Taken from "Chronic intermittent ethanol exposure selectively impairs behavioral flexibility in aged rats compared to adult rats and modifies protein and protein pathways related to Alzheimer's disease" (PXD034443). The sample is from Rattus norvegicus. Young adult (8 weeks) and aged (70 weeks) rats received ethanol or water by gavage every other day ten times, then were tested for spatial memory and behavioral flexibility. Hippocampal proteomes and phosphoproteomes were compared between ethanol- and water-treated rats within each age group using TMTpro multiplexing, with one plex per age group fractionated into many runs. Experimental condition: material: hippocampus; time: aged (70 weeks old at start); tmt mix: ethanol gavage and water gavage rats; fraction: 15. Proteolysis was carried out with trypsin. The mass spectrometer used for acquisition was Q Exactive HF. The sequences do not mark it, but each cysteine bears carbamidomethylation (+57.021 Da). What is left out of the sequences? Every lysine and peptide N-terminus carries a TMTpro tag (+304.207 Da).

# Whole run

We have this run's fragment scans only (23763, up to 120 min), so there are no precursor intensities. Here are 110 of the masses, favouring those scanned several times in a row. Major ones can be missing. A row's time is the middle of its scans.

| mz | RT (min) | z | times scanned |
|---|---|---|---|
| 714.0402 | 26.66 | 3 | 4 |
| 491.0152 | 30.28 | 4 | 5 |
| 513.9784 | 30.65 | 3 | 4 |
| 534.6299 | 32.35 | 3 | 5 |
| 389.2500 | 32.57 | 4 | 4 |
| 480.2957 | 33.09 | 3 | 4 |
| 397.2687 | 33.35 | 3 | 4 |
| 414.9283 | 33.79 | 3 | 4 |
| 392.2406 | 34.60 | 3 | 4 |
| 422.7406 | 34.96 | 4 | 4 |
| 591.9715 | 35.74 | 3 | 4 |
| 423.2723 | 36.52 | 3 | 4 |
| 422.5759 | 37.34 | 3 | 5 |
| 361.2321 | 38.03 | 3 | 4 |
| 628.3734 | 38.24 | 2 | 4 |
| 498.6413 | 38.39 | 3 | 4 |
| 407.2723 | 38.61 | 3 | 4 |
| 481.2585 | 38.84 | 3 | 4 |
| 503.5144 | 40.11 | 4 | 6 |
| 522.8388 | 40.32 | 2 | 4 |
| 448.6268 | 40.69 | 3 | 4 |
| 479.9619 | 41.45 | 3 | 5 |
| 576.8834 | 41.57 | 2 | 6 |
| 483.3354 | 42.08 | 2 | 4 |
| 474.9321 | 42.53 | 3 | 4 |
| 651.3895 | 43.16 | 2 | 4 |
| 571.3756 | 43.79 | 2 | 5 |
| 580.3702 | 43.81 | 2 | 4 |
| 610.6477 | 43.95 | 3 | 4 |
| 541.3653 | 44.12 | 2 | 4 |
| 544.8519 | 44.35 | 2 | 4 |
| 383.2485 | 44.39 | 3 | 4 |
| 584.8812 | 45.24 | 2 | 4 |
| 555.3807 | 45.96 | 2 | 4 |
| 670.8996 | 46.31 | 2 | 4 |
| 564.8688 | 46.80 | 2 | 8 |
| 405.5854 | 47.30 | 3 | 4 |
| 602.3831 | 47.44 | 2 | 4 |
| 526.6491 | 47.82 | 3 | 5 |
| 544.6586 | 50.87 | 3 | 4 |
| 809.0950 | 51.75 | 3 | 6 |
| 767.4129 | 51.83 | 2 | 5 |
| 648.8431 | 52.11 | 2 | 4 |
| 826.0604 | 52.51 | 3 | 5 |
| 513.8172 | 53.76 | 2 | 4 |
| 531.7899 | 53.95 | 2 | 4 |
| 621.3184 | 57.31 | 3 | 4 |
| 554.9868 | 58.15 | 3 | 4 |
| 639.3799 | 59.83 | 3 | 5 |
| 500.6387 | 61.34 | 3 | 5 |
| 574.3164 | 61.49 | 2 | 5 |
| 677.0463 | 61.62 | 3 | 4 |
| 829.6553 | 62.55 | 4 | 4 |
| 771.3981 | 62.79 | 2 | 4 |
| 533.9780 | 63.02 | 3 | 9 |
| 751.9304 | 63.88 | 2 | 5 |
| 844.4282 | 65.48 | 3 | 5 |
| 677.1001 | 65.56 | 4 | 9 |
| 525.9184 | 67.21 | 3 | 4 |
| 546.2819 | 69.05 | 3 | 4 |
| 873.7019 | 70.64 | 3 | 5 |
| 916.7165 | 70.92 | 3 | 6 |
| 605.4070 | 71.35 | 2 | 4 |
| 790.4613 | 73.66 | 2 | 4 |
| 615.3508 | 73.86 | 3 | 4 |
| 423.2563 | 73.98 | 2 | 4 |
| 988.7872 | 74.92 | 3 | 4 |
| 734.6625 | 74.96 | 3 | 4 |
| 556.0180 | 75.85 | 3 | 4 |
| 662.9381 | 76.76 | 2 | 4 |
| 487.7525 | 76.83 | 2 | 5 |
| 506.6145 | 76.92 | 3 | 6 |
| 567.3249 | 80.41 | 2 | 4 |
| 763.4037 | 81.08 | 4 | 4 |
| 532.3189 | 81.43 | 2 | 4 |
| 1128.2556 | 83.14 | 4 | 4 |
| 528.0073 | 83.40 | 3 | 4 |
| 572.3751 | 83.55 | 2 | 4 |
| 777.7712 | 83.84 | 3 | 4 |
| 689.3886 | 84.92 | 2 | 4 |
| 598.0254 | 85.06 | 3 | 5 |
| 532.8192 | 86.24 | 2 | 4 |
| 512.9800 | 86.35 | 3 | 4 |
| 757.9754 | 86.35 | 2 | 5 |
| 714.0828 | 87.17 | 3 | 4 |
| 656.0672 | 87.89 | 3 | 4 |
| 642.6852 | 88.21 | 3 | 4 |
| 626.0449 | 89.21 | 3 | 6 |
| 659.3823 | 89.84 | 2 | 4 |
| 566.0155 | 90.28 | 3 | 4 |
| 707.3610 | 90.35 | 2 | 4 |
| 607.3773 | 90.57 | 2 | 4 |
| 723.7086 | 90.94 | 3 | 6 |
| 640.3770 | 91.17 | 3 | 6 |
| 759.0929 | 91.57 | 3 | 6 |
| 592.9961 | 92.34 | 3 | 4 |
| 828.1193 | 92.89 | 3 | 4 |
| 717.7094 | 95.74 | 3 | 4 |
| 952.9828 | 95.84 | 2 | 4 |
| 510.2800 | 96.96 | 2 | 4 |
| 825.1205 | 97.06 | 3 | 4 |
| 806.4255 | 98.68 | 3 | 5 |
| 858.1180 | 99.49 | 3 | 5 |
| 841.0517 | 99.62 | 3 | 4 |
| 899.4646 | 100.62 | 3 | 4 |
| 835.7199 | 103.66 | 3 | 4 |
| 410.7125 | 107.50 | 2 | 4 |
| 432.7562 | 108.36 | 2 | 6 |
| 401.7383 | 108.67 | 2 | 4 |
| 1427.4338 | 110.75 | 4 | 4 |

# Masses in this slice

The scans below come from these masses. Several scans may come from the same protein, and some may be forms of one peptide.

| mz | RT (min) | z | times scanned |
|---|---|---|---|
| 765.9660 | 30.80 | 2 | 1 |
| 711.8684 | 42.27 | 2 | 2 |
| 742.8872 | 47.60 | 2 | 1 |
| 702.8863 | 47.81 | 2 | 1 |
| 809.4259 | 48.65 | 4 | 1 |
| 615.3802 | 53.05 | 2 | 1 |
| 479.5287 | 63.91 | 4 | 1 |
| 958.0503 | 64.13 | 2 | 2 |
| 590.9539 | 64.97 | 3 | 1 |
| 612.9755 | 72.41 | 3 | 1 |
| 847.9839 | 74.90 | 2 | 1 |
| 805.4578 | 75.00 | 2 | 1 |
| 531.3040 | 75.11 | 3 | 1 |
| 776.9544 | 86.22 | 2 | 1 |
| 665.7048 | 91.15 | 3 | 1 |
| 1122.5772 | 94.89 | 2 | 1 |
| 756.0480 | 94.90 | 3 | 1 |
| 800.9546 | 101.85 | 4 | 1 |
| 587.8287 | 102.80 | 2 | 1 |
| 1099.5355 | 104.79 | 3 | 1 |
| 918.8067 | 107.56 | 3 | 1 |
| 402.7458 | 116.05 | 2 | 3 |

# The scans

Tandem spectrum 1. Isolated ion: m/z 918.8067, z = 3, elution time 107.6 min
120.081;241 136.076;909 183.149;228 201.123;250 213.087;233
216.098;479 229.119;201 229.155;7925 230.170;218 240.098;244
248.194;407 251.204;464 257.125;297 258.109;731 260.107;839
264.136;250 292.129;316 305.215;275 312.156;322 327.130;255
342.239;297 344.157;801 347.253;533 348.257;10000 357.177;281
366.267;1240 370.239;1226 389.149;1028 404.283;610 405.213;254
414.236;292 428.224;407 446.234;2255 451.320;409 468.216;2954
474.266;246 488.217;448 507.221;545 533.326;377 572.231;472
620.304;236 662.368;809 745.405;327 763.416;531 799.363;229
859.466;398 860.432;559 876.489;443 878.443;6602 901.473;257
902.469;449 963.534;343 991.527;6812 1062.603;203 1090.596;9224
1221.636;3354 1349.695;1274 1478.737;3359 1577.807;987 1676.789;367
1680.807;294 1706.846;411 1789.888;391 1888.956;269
Matched peaks: 229.155 y(2)+ +PL | 342.239 y(3)+ +L | 404.283 b(1)+ +V | 533.326 b(2)+ +E | 662.368 b(3)+ +E | 763.416 b(4)+ +T | 878.443 b(5)+ +D | 991.527 b(6)+ +I | 1090.596 b(7)+ +V | 1221.636 b(8)+ +M | 1349.695 b(9)+ +Q | 1478.737 b(10)+ +E | 1577.807 b(11)+ +V | 1706.846 b(12)+ +E | 745.405 b(4)-H2O+ | 860.432 b(5)-H2O+ | 1789.888 b(13)-H2O+ | 1888.956 b(14)-H2O+ | 963.534 a(6)+ | 1062.603 a(7)+ | 201.123 int(TV) | 216.098 int(SQ) | 229.119 int(DI) | 240.098 int(QE-H2O) | 257.125 int(QQ) | 258.109 int(QE) | 260.107 int(MQ) | 264.136 int(QY-CO) | 292.129 int(QY) | 344.157 int(SQQ) | 357.177 int(QEV) | 389.149 int(MQE) | 405.213 int(QYL) | 488.217 int(VMQE) | 507.221 int(SQQY) | 136.076 imm Y | 305.215 whole tag
Top candidate: VEETDIVMQEVETVSQQYLPL (almost certain)
From: Cytoplasmic dynein 1 heavy chain 1 (Dync1h1, P38650)

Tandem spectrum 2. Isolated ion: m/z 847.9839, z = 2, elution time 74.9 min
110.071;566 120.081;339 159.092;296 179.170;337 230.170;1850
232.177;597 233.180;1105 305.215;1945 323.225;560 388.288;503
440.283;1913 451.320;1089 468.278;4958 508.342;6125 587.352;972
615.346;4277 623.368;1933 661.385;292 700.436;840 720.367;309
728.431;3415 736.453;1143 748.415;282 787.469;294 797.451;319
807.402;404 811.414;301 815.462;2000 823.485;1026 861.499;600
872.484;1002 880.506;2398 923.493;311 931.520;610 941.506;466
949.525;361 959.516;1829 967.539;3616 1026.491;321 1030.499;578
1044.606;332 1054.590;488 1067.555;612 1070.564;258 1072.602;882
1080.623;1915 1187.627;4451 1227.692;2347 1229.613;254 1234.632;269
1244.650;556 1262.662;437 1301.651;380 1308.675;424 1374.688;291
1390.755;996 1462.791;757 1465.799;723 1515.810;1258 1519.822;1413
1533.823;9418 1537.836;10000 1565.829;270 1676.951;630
Matched peaks: 451.320 y(1)+ +K | 508.342 y(2)+ +G | 623.368 y(3)+ +D | 736.453 y(4)+ +L | 823.485 y(5)+ +S | 880.506 y(6)+ +G | 967.539 y(7)+ +S | 1080.623 y(8)+ +L | 1227.692 y(9)+ +F | 468.278 b(1)+ +Y | 615.346 b(2)+ +F | 728.431 b(3)+ +L | 815.462 b(4)+ +S | 872.484 b(5)+ +G | 959.516 b(6)+ +S | 1072.602 b(7)+ +L | 1187.627 b(8)+ +D | 1244.650 b(9)+ +G | 949.525 y(7)-H2O+ | 797.451 b(4)-H2O+ | 941.506 b(6)-H2O+ | 1054.590 b(7)-H2O+ | 440.283 a(1)+ | 587.352 a(2)+ | 700.436 a(3)+ | 787.469 a(4)+ | 931.520 a(6)+ | 1044.606 a(7)+ | 120.081 imm F | 305.215 whole tag
Top candidate: YFLSGSLDGK (almost certain)
From: WD repeat-containing protein 44 (Wdr44, Q9R037)

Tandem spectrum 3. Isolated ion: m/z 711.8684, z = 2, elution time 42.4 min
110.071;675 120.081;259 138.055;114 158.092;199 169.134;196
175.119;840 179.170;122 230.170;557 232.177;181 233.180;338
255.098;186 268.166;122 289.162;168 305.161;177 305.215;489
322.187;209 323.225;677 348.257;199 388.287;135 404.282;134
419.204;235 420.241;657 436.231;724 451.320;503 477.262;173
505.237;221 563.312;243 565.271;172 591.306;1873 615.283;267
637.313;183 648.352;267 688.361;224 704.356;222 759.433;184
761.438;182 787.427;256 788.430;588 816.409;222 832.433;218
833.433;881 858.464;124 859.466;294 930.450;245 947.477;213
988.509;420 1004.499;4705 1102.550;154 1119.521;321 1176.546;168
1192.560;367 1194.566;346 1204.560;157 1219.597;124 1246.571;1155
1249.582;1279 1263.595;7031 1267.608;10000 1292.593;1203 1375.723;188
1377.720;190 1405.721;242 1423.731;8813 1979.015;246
Matched peaks: -
Top candidate: unknown

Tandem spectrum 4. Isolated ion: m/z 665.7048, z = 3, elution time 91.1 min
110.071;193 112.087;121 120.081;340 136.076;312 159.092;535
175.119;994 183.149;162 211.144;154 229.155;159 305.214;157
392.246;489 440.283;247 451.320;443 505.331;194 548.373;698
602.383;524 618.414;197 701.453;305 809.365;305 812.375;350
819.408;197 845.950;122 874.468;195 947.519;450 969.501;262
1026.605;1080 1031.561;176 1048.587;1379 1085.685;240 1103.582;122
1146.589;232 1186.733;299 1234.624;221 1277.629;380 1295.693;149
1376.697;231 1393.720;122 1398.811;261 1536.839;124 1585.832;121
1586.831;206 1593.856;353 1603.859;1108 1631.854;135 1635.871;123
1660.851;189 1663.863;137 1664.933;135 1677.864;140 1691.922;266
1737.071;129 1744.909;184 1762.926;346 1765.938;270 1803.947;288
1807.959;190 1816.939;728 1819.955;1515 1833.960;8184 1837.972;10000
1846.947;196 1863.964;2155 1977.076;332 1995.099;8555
Matched peaks: 175.119 y(1)+ +R | 1026.605 y(9)+ | 1393.720 y(12)+ +VMD[Cation:Na] | 1603.859 y(14)+ +PL | 392.246 b(1)+ +S | 602.383 b(3)+ +PL | 701.453 b(4)+ +V | 969.501 b(6)+ +MD[Cation:Na] | 1295.693 b(9)+ +VLN | 1536.839 b(11)+ +IQ | 1593.856 b(12)+ +G | 1146.589 y(10)-NH3+ | 1277.629 y(11)-NH3+ | 1376.697 y(12)-NH3+ | 1586.831 y(14)-NH3+ | 1803.947 b(14)-NH3+ | 1995.099 p+ | 112.087 imm R-NH3 | 305.214 whole tag
Top candidate: SPLVMDVLNIQGVQR and a sodium ion in place of a proton (+21.982 Da), position not fixed by the fragments (about even)
From: Cytoplasmic dynein 1 heavy chain 1 (Dync1h1, P38650), if the peptide is right

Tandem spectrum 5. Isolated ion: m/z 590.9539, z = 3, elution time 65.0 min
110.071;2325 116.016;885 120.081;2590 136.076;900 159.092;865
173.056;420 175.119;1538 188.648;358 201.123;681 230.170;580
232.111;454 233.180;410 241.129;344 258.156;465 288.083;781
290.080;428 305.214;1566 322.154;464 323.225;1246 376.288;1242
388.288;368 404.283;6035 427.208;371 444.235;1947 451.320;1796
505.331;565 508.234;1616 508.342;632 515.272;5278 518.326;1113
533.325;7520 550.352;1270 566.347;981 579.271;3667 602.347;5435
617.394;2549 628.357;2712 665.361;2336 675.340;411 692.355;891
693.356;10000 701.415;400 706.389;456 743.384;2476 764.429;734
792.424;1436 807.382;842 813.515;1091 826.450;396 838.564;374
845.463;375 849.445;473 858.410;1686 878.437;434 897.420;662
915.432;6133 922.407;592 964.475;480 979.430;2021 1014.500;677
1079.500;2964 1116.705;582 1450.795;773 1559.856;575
Matched peaks: 175.119 y(1)+ +R | 322.154 y(2)+ +M[Oxidation] | 508.234 y(3)+ +W | 579.271 y(4)+ +A | 692.355 y(5)+ +I | 807.382 y(6)+ +D | 922.407 y(7)+ +D | 979.430 y(8)+ +G | 404.283 b(1)+ +V | 533.325 b(2)+ +E | 693.356 b(3)+ +C | 792.424 b(4)+ +V | 849.445 b(5)+ +G | 964.475 b(6)+ +D | 1079.500 b(7)+ +D | 258.156 y(2)-CH4SO+ | 444.235 y(3)-CH4SO+ | 515.272 y(4)-CH4SO+ | 628.357 y(5)-CH4SO+ | 743.384 y(6)-CH4SO+ | 858.410 y(7)-CH4SO+ | 915.432 y(8)-CH4SO+ | 1014.500 y(9)-CH4SO+ | 675.340 b(3)-H2O+ | 376.288 a(1)+ | 505.331 a(2)+ | 665.361 a(3)+ | 764.429 a(4)+ | 173.056 int(GD) | 288.083 int(GDD) | 290.080 int(EC) | 159.092 imm W | 305.214 whole tag
Top candidate: VECVGDDIAWM[Oxidation]R (almost certain)
From: Phosphoenolpyruvate carboxykinase [GTP], mitochondrial (Pck2, F1LQJ7)

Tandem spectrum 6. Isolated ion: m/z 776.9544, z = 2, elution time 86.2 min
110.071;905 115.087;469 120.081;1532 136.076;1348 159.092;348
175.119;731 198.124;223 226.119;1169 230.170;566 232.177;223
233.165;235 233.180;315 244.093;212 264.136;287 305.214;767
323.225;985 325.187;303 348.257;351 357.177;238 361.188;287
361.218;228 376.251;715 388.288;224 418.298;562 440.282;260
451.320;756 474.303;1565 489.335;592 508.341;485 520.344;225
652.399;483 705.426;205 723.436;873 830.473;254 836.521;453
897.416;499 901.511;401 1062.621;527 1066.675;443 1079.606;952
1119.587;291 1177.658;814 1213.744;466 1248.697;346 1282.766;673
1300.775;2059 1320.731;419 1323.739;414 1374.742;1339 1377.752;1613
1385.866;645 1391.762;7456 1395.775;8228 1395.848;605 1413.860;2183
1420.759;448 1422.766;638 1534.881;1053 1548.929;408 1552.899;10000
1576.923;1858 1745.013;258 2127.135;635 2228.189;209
Matched peaks: 175.119 y(1)+ +R | 361.218 y(3)+ +VS | 474.303 y(4)+ +I | 830.473 y(7)+ +LQD | 901.511 y(8)+ +A | 1177.658 y(10)+ +LY | 376.251 b(1)+ +A | 489.335 b(2)+ +L | 652.399 b(3)+ +Y | 723.436 b(4)+ +A | 836.521 b(5)+ +L | 1079.606 b(7)+ +QD | 705.426 b(4)-H2O+ | 348.257 a(1)+ | 1552.899 p+ | 136.076 imm Y | 305.214 whole tag
Top candidate: ALYALQDIVSR (almost certain)
From: Pericentriolar material 1 (Pcm1, A0A8I5ZUW5)

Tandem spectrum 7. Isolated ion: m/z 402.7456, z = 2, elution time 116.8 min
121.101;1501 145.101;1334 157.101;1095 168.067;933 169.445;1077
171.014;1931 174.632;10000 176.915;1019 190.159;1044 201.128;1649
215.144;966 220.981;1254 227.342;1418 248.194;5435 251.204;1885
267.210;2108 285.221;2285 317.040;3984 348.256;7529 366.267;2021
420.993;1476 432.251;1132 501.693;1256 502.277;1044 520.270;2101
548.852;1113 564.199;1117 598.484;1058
Matched peaks: -
Top candidate: unknown

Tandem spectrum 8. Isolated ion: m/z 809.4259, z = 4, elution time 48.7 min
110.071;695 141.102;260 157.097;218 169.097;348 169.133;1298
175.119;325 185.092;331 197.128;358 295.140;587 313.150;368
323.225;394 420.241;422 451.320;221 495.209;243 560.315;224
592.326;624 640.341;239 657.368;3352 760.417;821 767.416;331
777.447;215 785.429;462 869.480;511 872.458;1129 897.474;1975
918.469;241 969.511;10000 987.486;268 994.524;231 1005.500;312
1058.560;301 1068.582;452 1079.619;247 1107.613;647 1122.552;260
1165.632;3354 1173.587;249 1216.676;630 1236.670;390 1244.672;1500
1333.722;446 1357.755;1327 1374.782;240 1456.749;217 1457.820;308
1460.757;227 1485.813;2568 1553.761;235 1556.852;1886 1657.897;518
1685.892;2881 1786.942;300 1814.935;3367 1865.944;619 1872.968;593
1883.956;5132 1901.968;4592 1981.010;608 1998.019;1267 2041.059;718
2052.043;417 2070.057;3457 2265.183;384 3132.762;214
Matched peaks: 175.119 y(1)+ +R | 560.315 y(5)+ | 657.368 y(6)+ +P | 785.429 y(7)+ +Q | 872.458 y(8)+ +S | 969.511 y(9)+ +P | 1068.582 y(10)+ +V | 1165.632 y(11)+ +P | 1236.670 y(12)+ +A | 1333.722 y(13)+ +P | 420.241 b(1)+ +D | 592.326 b(3)+ +TA | 760.417 b(5)+ +PA | 897.474 b(6)+ +H | 994.524 b(7)+ +P | 1107.613 b(8)+ +L | 1244.672 b(9)+ +H | 1357.755 b(10)+ +L | 1485.813 b(11)+ +Q | 1556.852 b(12)+ +A | 1685.892 b(13)+ +E | 1814.935 b(14)+ +E | 1901.968 b(15)+ +S | 2070.057 b(17)+ +PA | 640.341 y(6)-NH3+ | 767.416 y(7)-H2O+ | 1883.956 b(15)-H2O+ | 1981.010 b(16)-H2O+ | 2052.043 b(17)-H2O+ | 869.480 a(6)+ | 1079.619 a(8)+ | 1216.676 a(9)+ | 1457.820 a(11)+ | 1657.897 a(13)+ | 1786.942 a(14)+ | 141.102 int(AP-CO) | 157.097 int(SP-CO) | 169.097 int(AP) | 169.133 int(PV-CO) | 185.092 int(SP) | 197.128 int(PV) | 295.140 int(PSQ-H2O) | 313.150 int(PSQ) | 110.071 imm H
Top candidate: DTAPAHPLHLQAEESPAPVPSQPGQLSR (almost certain)
From: Pleckstrin homology domain-containing family O member 1 (Plekho1, Q5BJM5)

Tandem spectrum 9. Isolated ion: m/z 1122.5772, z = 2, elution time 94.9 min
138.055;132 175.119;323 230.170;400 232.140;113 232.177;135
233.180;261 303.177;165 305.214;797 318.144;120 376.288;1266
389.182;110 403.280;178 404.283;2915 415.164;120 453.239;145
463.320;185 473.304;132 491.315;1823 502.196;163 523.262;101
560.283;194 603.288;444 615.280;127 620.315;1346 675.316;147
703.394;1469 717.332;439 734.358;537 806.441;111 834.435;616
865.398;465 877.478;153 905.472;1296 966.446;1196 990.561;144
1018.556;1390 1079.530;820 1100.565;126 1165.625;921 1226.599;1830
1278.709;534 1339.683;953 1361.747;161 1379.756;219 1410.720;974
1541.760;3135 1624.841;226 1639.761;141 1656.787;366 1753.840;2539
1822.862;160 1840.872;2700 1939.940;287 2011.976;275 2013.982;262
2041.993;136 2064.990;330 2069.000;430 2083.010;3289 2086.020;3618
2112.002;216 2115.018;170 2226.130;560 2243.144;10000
Matched peaks: 175.119 y(1)+ +R | 232.140 y(2)+ +G | 303.177 y(3)+ +A | 523.262 y(5)+ +GY | 620.315 y(6)+ +P | 734.358 y(7)+ +N | 865.398 y(8)+ +M | 966.446 y(9)+ +T | 1079.530 y(10)+ +I | 1226.599 y(11)+ +F | 1339.683 y(12)+ +I | 1410.720 y(13)+ +A | 1541.760 y(14)+ +M | 1656.787 y(15)+ +D | 1753.840 y(16)+ +P | 1840.872 y(17)+ +S | 404.283 b(1)+ +V | 491.315 b(2)+ +S | 703.394 b(4)+ +PD | 834.435 b(5)+ +M | 905.472 b(6)+ +A | 1018.556 b(7)+ +I | 1165.625 b(8)+ +F | 1278.709 b(9)+ +I | 1379.756 b(10)+ +T | 1624.841 b(12)+ +MN | 603.288 y(6)-NH3+ | 717.332 y(7)-NH3+ | 1639.761 y(15)-NH3+ | 1822.862 y(17)-H2O+ | 473.304 b(2)-H2O+ | 1361.747 b(10)-H2O+ | 376.288 a(1)+ | 463.320 a(2)+ | 806.441 a(5)+ | 877.478 a(6)+ | 990.561 a(7)+ | 318.144 int(PGY) | 389.182 int(PGYA) | 415.164 int(PDMA) | 675.316 int(PDMAIF) | 305.214 whole tag
Top candidate: VSPDMAIFITMNPGYAGR (almost certain)
From: Cytoplasmic dynein 1 heavy chain 1 (Dync1h1, P38650)

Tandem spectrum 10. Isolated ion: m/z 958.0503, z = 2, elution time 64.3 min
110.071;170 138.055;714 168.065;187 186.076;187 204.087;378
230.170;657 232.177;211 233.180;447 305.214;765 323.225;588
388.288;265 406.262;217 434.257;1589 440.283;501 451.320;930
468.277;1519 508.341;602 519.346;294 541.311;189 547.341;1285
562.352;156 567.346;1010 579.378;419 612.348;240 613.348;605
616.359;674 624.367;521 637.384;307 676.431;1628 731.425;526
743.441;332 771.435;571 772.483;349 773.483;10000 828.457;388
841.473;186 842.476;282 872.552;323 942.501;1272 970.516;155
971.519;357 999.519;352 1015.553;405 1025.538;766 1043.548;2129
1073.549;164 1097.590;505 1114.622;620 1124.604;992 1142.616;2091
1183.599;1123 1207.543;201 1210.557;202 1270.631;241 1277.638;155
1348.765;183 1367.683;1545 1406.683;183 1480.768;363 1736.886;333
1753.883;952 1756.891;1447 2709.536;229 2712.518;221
Matched peaks: 451.320 y(1)+ +K | 579.378 y(2)+ +Q | 676.431 y(3)+ +P | 773.483 y(4)+ +P | 872.552 y(5)+ +V | 1348.765 y(10)+ | 468.277 b(1)+ +Y | 567.346 b(2)+ +V | 624.367 b(3)+ +G | 771.435 b(4)+ +F | 828.457 b(5)+ +G | 942.501 b(6)+ +N | 1043.548 b(7)+ +T | 1142.616 b(8)+ +V | 562.352 y(2)-NH3+ | 1025.538 b(7)-H2O+ | 1124.604 b(8)-H2O+ | 440.283 a(1)+ | 743.441 a(4)+ | 1015.553 a(7)+ | 1114.622 a(8)+ | 305.214 whole tag
Top candidate: YVGFGNTVPPQK (almost certain)
From: ADP-ribosylation factor GTPase-activating protein 1 (Arfgap1, Q62848)

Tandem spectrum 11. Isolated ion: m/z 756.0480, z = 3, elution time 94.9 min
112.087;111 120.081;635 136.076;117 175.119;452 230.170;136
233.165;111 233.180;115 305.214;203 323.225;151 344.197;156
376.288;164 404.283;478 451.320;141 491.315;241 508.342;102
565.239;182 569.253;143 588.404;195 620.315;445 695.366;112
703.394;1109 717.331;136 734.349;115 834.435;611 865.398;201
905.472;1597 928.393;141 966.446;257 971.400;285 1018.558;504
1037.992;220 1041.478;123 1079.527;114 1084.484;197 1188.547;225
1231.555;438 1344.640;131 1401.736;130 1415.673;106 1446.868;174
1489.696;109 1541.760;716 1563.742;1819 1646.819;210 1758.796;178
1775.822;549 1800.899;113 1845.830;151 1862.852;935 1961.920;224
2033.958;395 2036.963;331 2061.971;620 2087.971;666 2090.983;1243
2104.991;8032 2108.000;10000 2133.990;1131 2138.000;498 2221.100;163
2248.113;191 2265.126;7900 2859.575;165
Matched peaks: -
Top candidate: not identified

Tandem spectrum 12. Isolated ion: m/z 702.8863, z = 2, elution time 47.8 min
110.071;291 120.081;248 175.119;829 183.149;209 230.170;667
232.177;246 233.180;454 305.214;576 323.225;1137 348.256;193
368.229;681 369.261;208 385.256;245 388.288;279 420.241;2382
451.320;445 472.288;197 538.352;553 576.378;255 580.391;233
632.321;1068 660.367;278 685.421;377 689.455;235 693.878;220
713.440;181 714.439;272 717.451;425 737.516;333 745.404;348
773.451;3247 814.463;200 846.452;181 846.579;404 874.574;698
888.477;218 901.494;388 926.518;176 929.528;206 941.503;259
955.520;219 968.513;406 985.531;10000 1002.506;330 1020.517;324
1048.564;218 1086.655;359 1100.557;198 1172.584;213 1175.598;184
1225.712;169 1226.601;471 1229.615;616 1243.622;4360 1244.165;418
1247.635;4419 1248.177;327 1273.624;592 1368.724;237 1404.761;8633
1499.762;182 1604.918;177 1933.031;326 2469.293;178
Matched peaks: 175.119 y(1)+ +R | 385.256 y(3)+ +PI | 472.288 y(4)+ +S | 660.367 y(6)+ +TS | 773.451 y(7)+ +I | 888.477 y(8)+ +D | 985.531 y(9)+ +P | 420.241 b(1)+ +D | 632.321 b(3)+ +PD | 745.404 b(4)+ +I | 846.452 b(5)+ +T | 1020.517 b(7)+ +SS | 368.229 y(3)-NH3+ | 968.513 y(9)-NH3+ | 1002.506 b(7)-H2O+ | 693.878 p-H2O++ | 1404.761 p+ | 305.214 whole tag
Top candidate: DPDITSSPIR (almost certain)
From: Cadherin-8 (Cdh8, O54800)

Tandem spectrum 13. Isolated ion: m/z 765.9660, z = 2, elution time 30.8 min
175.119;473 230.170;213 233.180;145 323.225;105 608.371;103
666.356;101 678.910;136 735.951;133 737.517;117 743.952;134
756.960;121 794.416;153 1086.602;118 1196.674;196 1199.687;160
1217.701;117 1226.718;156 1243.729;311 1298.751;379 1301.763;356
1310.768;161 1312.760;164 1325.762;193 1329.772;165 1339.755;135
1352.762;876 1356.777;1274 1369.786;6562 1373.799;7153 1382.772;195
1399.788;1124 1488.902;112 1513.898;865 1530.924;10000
Matched peaks: 175.119 y(1)+ +R | 666.356 y(5)+ | 794.416 y(6)+ +Q | 737.517 b(1)+ +K | 1243.729 b(5)+ | 678.910 b(6)++ +L | 756.960 p-H2O++ | 1530.924 p+
Top candidate: KQTNYLR (highly likely)
From: Cytoplasmic dynein 1 heavy chain 1 (Dync1h1, P38650)

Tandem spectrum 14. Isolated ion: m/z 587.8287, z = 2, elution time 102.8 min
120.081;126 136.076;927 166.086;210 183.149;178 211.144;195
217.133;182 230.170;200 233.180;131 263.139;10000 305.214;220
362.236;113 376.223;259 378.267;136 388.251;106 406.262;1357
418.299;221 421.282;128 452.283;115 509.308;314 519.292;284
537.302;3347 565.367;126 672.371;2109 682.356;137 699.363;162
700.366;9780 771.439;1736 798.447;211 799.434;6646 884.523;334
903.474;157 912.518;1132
Matched peaks: 166.086 y(1)+ +F | 263.139 y(2)+ +P | 376.223 y(3)+ +L | 406.262 b(1)+ +T | 537.302 b(2)+ +M | 700.366 b(3)+ +Y | 799.434 b(4)+ +V | 912.518 b(5)+ +L | 519.292 b(2)-H2O+ | 682.356 b(3)-H2O+ | 378.267 a(1)+ | 509.308 a(2)+ | 672.371 a(3)+ | 771.439 a(4)+ | 884.523 a(5)+ | 183.149 int(LP-CO) | 211.144 int(LP) | 120.081 imm F | 136.076 imm Y | 305.214 whole tag
Top candidate: TMYVLPF (highly likely)
From: Phosphoenolpyruvate carboxykinase [GTP], mitochondrial (Pck2, F1LQJ7)

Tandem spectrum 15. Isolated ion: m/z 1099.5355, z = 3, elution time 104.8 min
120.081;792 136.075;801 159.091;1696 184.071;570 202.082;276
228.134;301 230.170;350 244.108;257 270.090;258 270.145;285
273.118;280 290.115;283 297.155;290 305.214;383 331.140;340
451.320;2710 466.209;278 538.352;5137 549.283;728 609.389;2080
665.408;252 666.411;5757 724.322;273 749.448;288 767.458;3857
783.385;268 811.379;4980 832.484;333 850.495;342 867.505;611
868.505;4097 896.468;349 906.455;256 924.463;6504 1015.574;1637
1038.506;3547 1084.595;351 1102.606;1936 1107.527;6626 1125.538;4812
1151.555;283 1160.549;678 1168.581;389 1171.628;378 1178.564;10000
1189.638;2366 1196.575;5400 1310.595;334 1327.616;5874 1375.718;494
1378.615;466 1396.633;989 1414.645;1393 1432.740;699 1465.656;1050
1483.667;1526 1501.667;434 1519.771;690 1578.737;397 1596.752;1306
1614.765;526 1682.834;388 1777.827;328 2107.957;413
Matched peaks: 451.320 y(1)+ +K | 538.352 y(2)+ +S | 609.389 y(3)+ +A | 666.411 y(4)+ +G | 767.458 y(5)+ +T | 868.505 y(6)+ +T | 1015.574 y(7)+ +F | 1102.606 y(8)+ +S | 1189.638 y(9)+ +S | 1375.718 y(10)+ +W | 1432.740 y(11)+ +G | 1519.771 y(12)+ +S | 1682.834 y(13)+ +Y | 549.283 b(2)+ +ED | 811.379 b(4)+ +DF | 924.463 b(5)+ +L | 1038.506 b(6)+ +N | 1125.538 b(7)+ +S | 1196.575 b(8)+ +A | 1327.616 b(9)+ +M | 1414.645 b(10)+ +S | 1501.667 b(11)+ +S | 1614.765 b(12)+ +L | 1777.827 b(13)+ +Y | 2107.957 b(16)+ +SGW | 749.448 y(5)-H2O+ | 850.495 y(6)-H2O+ | 1084.595 y(8)-H2O+ | 1171.628 y(9)-H2O+ | 906.455 b(5)-H2O+ | 1107.527 b(7)-H2O+ | 1178.564 b(8)-H2O+ | 1310.595 b(9)-NH3+ | 1396.633 b(10)-H2O+ | 1483.667 b(11)-H2O+ | 1596.752 b(12)-H2O+ | 783.385 a(4)+ | 896.468 a(5)+ | 1168.581 a(8)+ | 184.071 int(NS-H2O) | 202.082 int(NS) | 228.134 int(LN) | 244.108 int(GW) | 273.118 int(NSA) | 290.115 int(SAM) | 331.140 int(SGW) | 120.081 imm F | 136.075 imm Y | 159.091 imm W | 305.214 whole tag
Top candidate: EDDFLNSAMSSLYSGWSSFTTGASK (almost certain)
From: ADP-ribosylation factor GTPase-activating protein 1 (Arfgap1, Q62848)

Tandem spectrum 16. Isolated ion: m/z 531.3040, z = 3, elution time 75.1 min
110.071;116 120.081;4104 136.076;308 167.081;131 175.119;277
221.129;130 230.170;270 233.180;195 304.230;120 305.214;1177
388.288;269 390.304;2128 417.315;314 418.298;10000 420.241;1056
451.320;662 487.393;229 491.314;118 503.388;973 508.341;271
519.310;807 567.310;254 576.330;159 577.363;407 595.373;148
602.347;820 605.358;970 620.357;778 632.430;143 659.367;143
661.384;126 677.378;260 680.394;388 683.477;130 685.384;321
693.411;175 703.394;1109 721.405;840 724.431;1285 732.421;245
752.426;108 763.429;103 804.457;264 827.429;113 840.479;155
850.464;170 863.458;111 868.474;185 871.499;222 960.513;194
Matched peaks: 451.320 y(1)+ +K | 508.341 y(2)+ +G | 577.363 y(3)+ +S[Dehydrated] | 724.431 y(4)+ +F | 871.499 y(5)+ +F | 420.241 b(1)+ +D | 519.310 b(2)+ +V | 620.357 b(3)+ +T | 721.405 b(4)+ +T | 868.474 b(5)+ +F | 602.347 b(3)-H2O+ | 703.394 b(4)-H2O+ | 850.464 b(5)-H2O+ | 491.314 a(2)+ | 693.411 a(4)+ | 840.479 a(5)+ | 120.081 imm F | 305.214 whole tag
Top candidate: DVTTFFS[Dehydrated]GK (more likely than not)
From: ADP-ribosylation factor GTPase-activating protein 1 (Arfgap1, Q62848), if the peptide is right

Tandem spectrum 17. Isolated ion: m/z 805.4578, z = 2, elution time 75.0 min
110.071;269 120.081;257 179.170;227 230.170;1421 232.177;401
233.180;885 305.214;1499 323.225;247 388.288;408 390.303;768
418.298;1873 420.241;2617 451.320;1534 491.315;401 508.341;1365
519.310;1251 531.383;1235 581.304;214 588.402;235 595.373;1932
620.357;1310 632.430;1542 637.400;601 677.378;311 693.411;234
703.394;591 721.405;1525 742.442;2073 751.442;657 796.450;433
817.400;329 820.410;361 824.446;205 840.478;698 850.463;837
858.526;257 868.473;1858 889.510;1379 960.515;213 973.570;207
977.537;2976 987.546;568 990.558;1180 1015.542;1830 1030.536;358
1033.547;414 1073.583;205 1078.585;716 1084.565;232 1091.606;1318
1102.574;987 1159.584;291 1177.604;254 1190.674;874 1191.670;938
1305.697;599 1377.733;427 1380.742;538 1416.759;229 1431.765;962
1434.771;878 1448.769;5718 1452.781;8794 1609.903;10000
Matched peaks: 451.320 y(1)+ +K | 508.341 y(2)+ +G | 595.373 y(3)+ +S | 742.442 y(4)+ +F | 889.510 y(5)+ +F | 990.558 y(6)+ +T | 1091.606 y(7)+ +T | 1190.674 y(8)+ +V | 420.241 b(1)+ +D | 519.310 b(2)+ +V | 620.357 b(3)+ +T | 721.405 b(4)+ +T | 868.473 b(5)+ +F | 1015.542 b(6)+ +F | 1102.574 b(7)+ +S | 703.394 b(4)-H2O+ | 850.463 b(5)-H2O+ | 1084.565 b(7)-H2O+ | 491.315 a(2)+ | 693.411 a(4)+ | 840.478 a(5)+ | 987.546 a(6)+ | 796.450 p-H2O++ | 1609.903 p+ | 120.081 imm F | 305.214 whole tag | 1191.670 y(8)+ isotope
Top candidate: DVTTFFSGK (almost certain)
From: ADP-ribosylation factor GTPase-activating protein 1 (Arfgap1, Q62848)

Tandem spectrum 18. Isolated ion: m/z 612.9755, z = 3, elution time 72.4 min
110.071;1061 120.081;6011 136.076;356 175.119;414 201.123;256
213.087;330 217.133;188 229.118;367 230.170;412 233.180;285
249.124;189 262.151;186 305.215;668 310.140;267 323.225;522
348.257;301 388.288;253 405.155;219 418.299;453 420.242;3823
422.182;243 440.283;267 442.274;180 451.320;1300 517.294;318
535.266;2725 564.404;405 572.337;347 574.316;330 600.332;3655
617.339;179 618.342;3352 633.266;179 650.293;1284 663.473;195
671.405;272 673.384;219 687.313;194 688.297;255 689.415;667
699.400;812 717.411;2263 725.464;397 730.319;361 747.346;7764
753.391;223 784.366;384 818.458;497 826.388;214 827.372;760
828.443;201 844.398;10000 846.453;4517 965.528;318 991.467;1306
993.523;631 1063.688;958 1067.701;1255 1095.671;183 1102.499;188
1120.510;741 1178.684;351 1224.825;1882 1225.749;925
Matched peaks: 175.119 y(1)+ +R | 262.151 y(2)+ +S | 422.182 y(3)+ +C | 535.266 y(4)+ +L | 650.293 y(5)+ +D | 747.346 y(6)+ +P | 844.398 y(7)+ +P | 991.467 y(8)+ +F | 1120.510 y(9)+ +E | 420.242 b(1)+ +D | 517.294 b(2)+ +P | 618.342 b(3)+ +T | 717.411 b(4)+ +V | 846.453 b(5)+ +E | 993.523 b(6)+ +F | 405.155 y(3)-NH3+ | 633.266 y(5)-NH3+ | 730.319 y(6)-NH3+ | 826.388 y(7)-H2O+ | 827.372 y(7)-NH3+ | 1102.499 y(9)-H2O+ | 600.332 b(3)-H2O+ | 699.400 b(4)-H2O+ | 828.443 b(5)-H2O+ | 689.415 a(4)+ | 818.458 a(5)+ | 965.528 a(6)+ | 201.123 int(TV) | 213.087 int(PD) | 229.118 int(VE) | 310.140 int(PPD) | 120.081 imm F | 305.215 whole tag
Top candidate: DPTVEFPPDLCSR (almost certain)
From: Cytoplasmic dynein 1 heavy chain 1 (Dync1h1, P38650)

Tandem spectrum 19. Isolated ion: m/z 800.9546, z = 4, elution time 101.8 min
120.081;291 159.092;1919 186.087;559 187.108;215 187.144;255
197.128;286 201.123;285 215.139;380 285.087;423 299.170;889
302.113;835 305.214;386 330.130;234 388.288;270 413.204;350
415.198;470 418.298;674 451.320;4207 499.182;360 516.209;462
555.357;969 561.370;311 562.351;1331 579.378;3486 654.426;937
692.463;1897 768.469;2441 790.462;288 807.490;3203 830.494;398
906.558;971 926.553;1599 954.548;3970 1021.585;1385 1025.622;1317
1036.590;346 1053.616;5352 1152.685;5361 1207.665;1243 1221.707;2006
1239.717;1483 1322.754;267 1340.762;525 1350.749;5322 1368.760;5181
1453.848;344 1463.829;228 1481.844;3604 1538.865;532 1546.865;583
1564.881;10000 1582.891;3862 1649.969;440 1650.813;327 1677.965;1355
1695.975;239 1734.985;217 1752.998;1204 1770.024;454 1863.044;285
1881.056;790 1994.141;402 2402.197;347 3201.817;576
Matched peaks: 451.320 y(1)+ +K | 579.378 y(2)+ +Q | 692.463 y(3)+ +L | 807.490 y(4)+ +D | 906.558 y(5)+ +V | 1021.585 y(6)+ +D | 1207.665 y(7)+ +W | 418.298 b(1)+ +L | 555.357 b(2)+ +H | 654.426 b(3)+ +V | 768.469 b(4)+ +N | 954.548 b(5)+ +W | 1053.616 b(6)+ +V | 1152.685 b(7)+ +V | 1239.717 b(8)+ +S | 1368.760 b(9)+ +E | 1481.844 b(10)+ +L | 1582.891 b(11)+ +T | 1695.975 b(12)+ +L | 1752.998 b(13)+ +G | 1881.056 b(14)+ +Q | 1994.141 b(15)+ +I | 561.370 y(2)-H2O+ | 562.351 y(2)-NH3+ | 790.462 y(4)-NH3+ | 1036.590 b(6)-NH3+ | 1221.707 b(8)-H2O+ | 1350.749 b(9)-H2O+ | 1463.829 b(10)-H2O+ | 1564.881 b(11)-H2O+ | 1677.965 b(12)-H2O+ | 1734.985 b(13)-H2O+ | 1863.044 b(14)-H2O+ | 926.553 a(5)+ | 1025.622 a(6)+ | 1340.762 a(9)+ | 1453.848 a(10)+ | 186.087 int(GQ) | 187.108 int(VS) | 187.144 int(LT-CO) | 197.128 int(LT-H2O) | 215.139 int(LT) | 299.170 int(LGQ) | 302.113 int(WD) | 330.130 int(DVD) | 415.198 int(IWD) | 516.209 int(WDVD) | 159.092 imm W | 305.214 whole tag
Top candidate: LHVNWVVSELTLGQIWDVDLQK (almost certain)
From: Cytoplasmic dynein 1 heavy chain 1 (Dync1h1, P38650)

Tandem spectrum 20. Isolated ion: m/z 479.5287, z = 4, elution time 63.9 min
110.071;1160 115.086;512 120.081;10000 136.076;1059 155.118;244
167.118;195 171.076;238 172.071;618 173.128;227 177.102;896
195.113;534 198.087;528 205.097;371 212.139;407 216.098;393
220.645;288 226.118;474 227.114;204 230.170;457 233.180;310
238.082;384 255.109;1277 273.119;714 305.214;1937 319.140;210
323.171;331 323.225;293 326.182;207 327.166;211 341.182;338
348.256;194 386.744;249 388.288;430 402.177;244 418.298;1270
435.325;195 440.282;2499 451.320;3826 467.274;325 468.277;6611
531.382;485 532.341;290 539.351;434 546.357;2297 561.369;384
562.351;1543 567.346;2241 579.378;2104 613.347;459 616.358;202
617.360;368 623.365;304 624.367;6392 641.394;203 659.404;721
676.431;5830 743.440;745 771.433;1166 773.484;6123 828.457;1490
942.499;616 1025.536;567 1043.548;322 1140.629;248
The same neutral mass as scan 10, in a different charge state and at about the same time. The peaks in common include that scan's b(4)+, b(5)+, b(6)+, b(7)+, y(1)+, y(2)+, y(3)+ and y(4)+.
Matched peaks: 451.320 y(1)+ +K | 579.378 y(2)+ +Q | 676.431 y(3)+ +P | 773.484 y(4)+ +P | 468.277 b(1)+ +Y | 567.346 b(2)+ +V | 624.367 b(3)+ +G | 771.433 b(4)+ +F | 828.457 b(5)+ +G | 942.499 b(6)+ +N | 1043.548 b(7)+ +T | 561.369 y(2)-H2O+ | 562.351 y(2)-NH3+ | 659.404 y(3)-NH3+ | 1025.536 b(7)-H2O+ | 440.282 a(1)+ | 539.351 a(2)+ | 743.440 a(4)+ | 167.118 int(PP-CO) | 172.071 int(GN) | 177.102 int(GF-CO) | 195.113 int(PP) | 198.087 int(NT-H2O) | 205.097 int(GF) | 216.098 int(NT) | 226.118 int(PQ) | 255.109 int(GNT-H2O) | 273.119 int(GNT) | 319.140 int(FGN) | 323.171 int(PPQ) | 120.081 imm F | 136.076 imm Y | 305.214 whole tag
Top candidate: YVGFGNTVPPQK (almost certain)
From: ADP-ribosylation factor GTPase-activating protein 1 (Arfgap1, Q62848)

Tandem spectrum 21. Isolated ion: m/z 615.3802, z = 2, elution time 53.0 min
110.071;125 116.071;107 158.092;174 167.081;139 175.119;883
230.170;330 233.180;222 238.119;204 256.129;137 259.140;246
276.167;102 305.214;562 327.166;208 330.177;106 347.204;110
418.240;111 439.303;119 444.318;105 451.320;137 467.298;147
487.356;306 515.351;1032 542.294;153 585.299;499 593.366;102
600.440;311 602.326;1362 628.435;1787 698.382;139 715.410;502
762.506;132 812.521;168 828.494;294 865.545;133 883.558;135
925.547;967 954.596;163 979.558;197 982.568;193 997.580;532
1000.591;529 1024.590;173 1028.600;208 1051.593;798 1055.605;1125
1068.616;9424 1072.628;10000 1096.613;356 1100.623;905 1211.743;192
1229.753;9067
Matched peaks: 175.119 y(1)+ +R | 276.167 y(2)+ +T | 347.204 y(3)+ +A | 418.240 y(4)+ +A | 602.326 y(6)+ +PS | 715.410 y(7)+ +L | 828.494 y(8)+ +L | 515.351 b(2)+ +PL | 628.435 b(3)+ +L | 812.521 b(5)+ +PS | 883.558 b(6)+ +A | 954.596 b(7)+ +A | 158.092 y(1)-NH3+ | 259.140 y(2)-NH3+ | 330.177 y(3)-NH3+ | 585.299 y(6)-NH3+ | 698.382 y(7)-NH3+ | 865.545 b(6)-H2O+ | 487.356 a(2)+ | 600.440 a(3)+ | 1229.753 p+ | 305.214 whole tag
Top candidate: PLLPSAATR (almost certain)
From: Pleckstrin and Sec7 domain containing (Psd, A0A8I6GKK2)

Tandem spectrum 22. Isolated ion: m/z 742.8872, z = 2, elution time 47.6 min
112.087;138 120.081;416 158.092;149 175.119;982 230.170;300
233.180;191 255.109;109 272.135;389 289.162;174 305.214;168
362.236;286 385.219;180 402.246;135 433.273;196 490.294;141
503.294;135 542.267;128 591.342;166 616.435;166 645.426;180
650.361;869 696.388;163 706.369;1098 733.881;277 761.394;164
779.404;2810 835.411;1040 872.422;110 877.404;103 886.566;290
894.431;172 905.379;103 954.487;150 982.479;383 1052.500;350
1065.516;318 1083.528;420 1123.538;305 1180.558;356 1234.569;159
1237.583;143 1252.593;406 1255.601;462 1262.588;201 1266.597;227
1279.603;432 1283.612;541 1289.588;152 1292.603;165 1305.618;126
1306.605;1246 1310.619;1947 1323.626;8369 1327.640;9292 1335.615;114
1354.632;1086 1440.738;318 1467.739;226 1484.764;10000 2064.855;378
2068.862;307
Matched peaks: 175.119 y(1)+ +R | 289.162 y(2)+ +N | 402.246 y(3)+ +L | 503.294 y(4)+ +T | 650.361 y(5)+ +F | 779.404 y(6)+ +E | 894.431 y(7)+ +D | 1052.500 y(9)+ +GT | 1123.538 y(10)+ +A | 362.236 b(1)+ +G | 433.273 b(2)+ +A | 490.294 b(3)+ +G | 591.342 b(4)+ +T | 706.369 b(5)+ +D | 835.411 b(6)+ +E | 982.479 b(7)+ +F | 1083.528 b(8)+ +T | 158.092 y(1)-NH3+ | 272.135 y(2)-NH3+ | 385.219 y(3)-NH3+ | 761.394 y(6)-H2O+ | 877.404 y(7)-NH3+ | 1065.516 b(8)-H2O+ | 954.487 a(7)+ | 733.881 p-H2O++ | 1484.764 p+ | 112.087 imm R-NH3 | 120.081 imm F | 305.214 whole tag
Top candidate: GAGTDEFTLNR (almost certain)
From: Annexin A3 (Anxa3, P14669)

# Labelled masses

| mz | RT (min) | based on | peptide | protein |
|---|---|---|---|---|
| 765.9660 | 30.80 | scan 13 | KQTNYLR | Dync1h1 |
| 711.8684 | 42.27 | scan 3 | unassigned | - |
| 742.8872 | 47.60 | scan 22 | GAGTDEFTLNR | Anxa3 |
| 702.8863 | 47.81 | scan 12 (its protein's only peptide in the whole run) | DPDITSSPIR | Cdh8 (rests on one peptide) |
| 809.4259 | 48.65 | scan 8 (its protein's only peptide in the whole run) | DTAPAHPLHLQAEESPAPVPSQPGQLSR | Plekho1 (rests on one peptide) |
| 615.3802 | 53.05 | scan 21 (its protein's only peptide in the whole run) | PLLPSAATR | Psd (rests on one peptide) |
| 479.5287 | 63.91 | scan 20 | YVGFGNTVPPQK | Arfgap1 |
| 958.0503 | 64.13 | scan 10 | YVGFGNTVPPQK | Arfgap1 |
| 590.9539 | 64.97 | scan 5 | VECVGDDIAWM[Oxidation]R | Pck2 |
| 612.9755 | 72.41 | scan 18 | DPTVEFPPDLCSR | Dync1h1 |
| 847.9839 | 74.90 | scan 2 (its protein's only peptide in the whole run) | YFLSGSLDGK | Wdr44 (rests on one peptide) |
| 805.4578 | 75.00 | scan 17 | DVTTFFSGK | Arfgap1 |
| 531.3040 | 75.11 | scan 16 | DVTTFFS[Dehydrated]GK (uncertain) | Arfgap1, if the peptide is right |
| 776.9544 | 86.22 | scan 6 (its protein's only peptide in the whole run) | ALYALQDIVSR | Pcm1 (rests on one peptide) |
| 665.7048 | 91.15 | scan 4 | SPLVMDVLNIQGVQR + a sodium ion in place of a proton (+21.982 Da) (site open) (only a guess) | Dync1h1, if the peptide is right |
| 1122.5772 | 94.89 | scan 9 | VSPDMAIFITMNPGYAGR | Dync1h1 |
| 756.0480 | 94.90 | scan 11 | unassigned | - |
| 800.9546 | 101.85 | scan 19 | LHVNWVVSELTLGQIWDVDLQK | Dync1h1 |
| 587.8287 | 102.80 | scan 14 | TMYVLPF | Pck2 |
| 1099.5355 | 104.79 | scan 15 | EDDFLNSAMSSLYSGWSSFTTGASK | Arfgap1 |
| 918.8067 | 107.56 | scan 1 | VEETDIVMQEVETVSQQYLPL | Dync1h1 |
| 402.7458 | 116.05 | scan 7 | unassigned | - |

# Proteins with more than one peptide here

- Scans 1, 9, 13, 18 and 19: 5 peptides of Cytoplasmic dynein 1 heavy chain 1 (Dync1h1, P38650). These scans cover residues 1418-1439, 2006-2023, 3681-3693, 3782-3802 and 4441-4447 of its 4644 residues. Scan 4 may belong here too.
- Scans 5 and 14: 2 peptides of Phosphoenolpyruvate carboxykinase [GTP], mitochondrial (Pck2, F1LQJ7). These scans cover residues 183-189 and 350-361 of its 667 residues.
- Scans 10, 15, 17 and 20: 3 peptides of ADP-ribosylation factor GTPase-activating protein 1 (Arfgap1, Q62848). These scans cover residues 183-194, 196-220 and 289-297 of its 415 residues. Scan 16 may belong here too.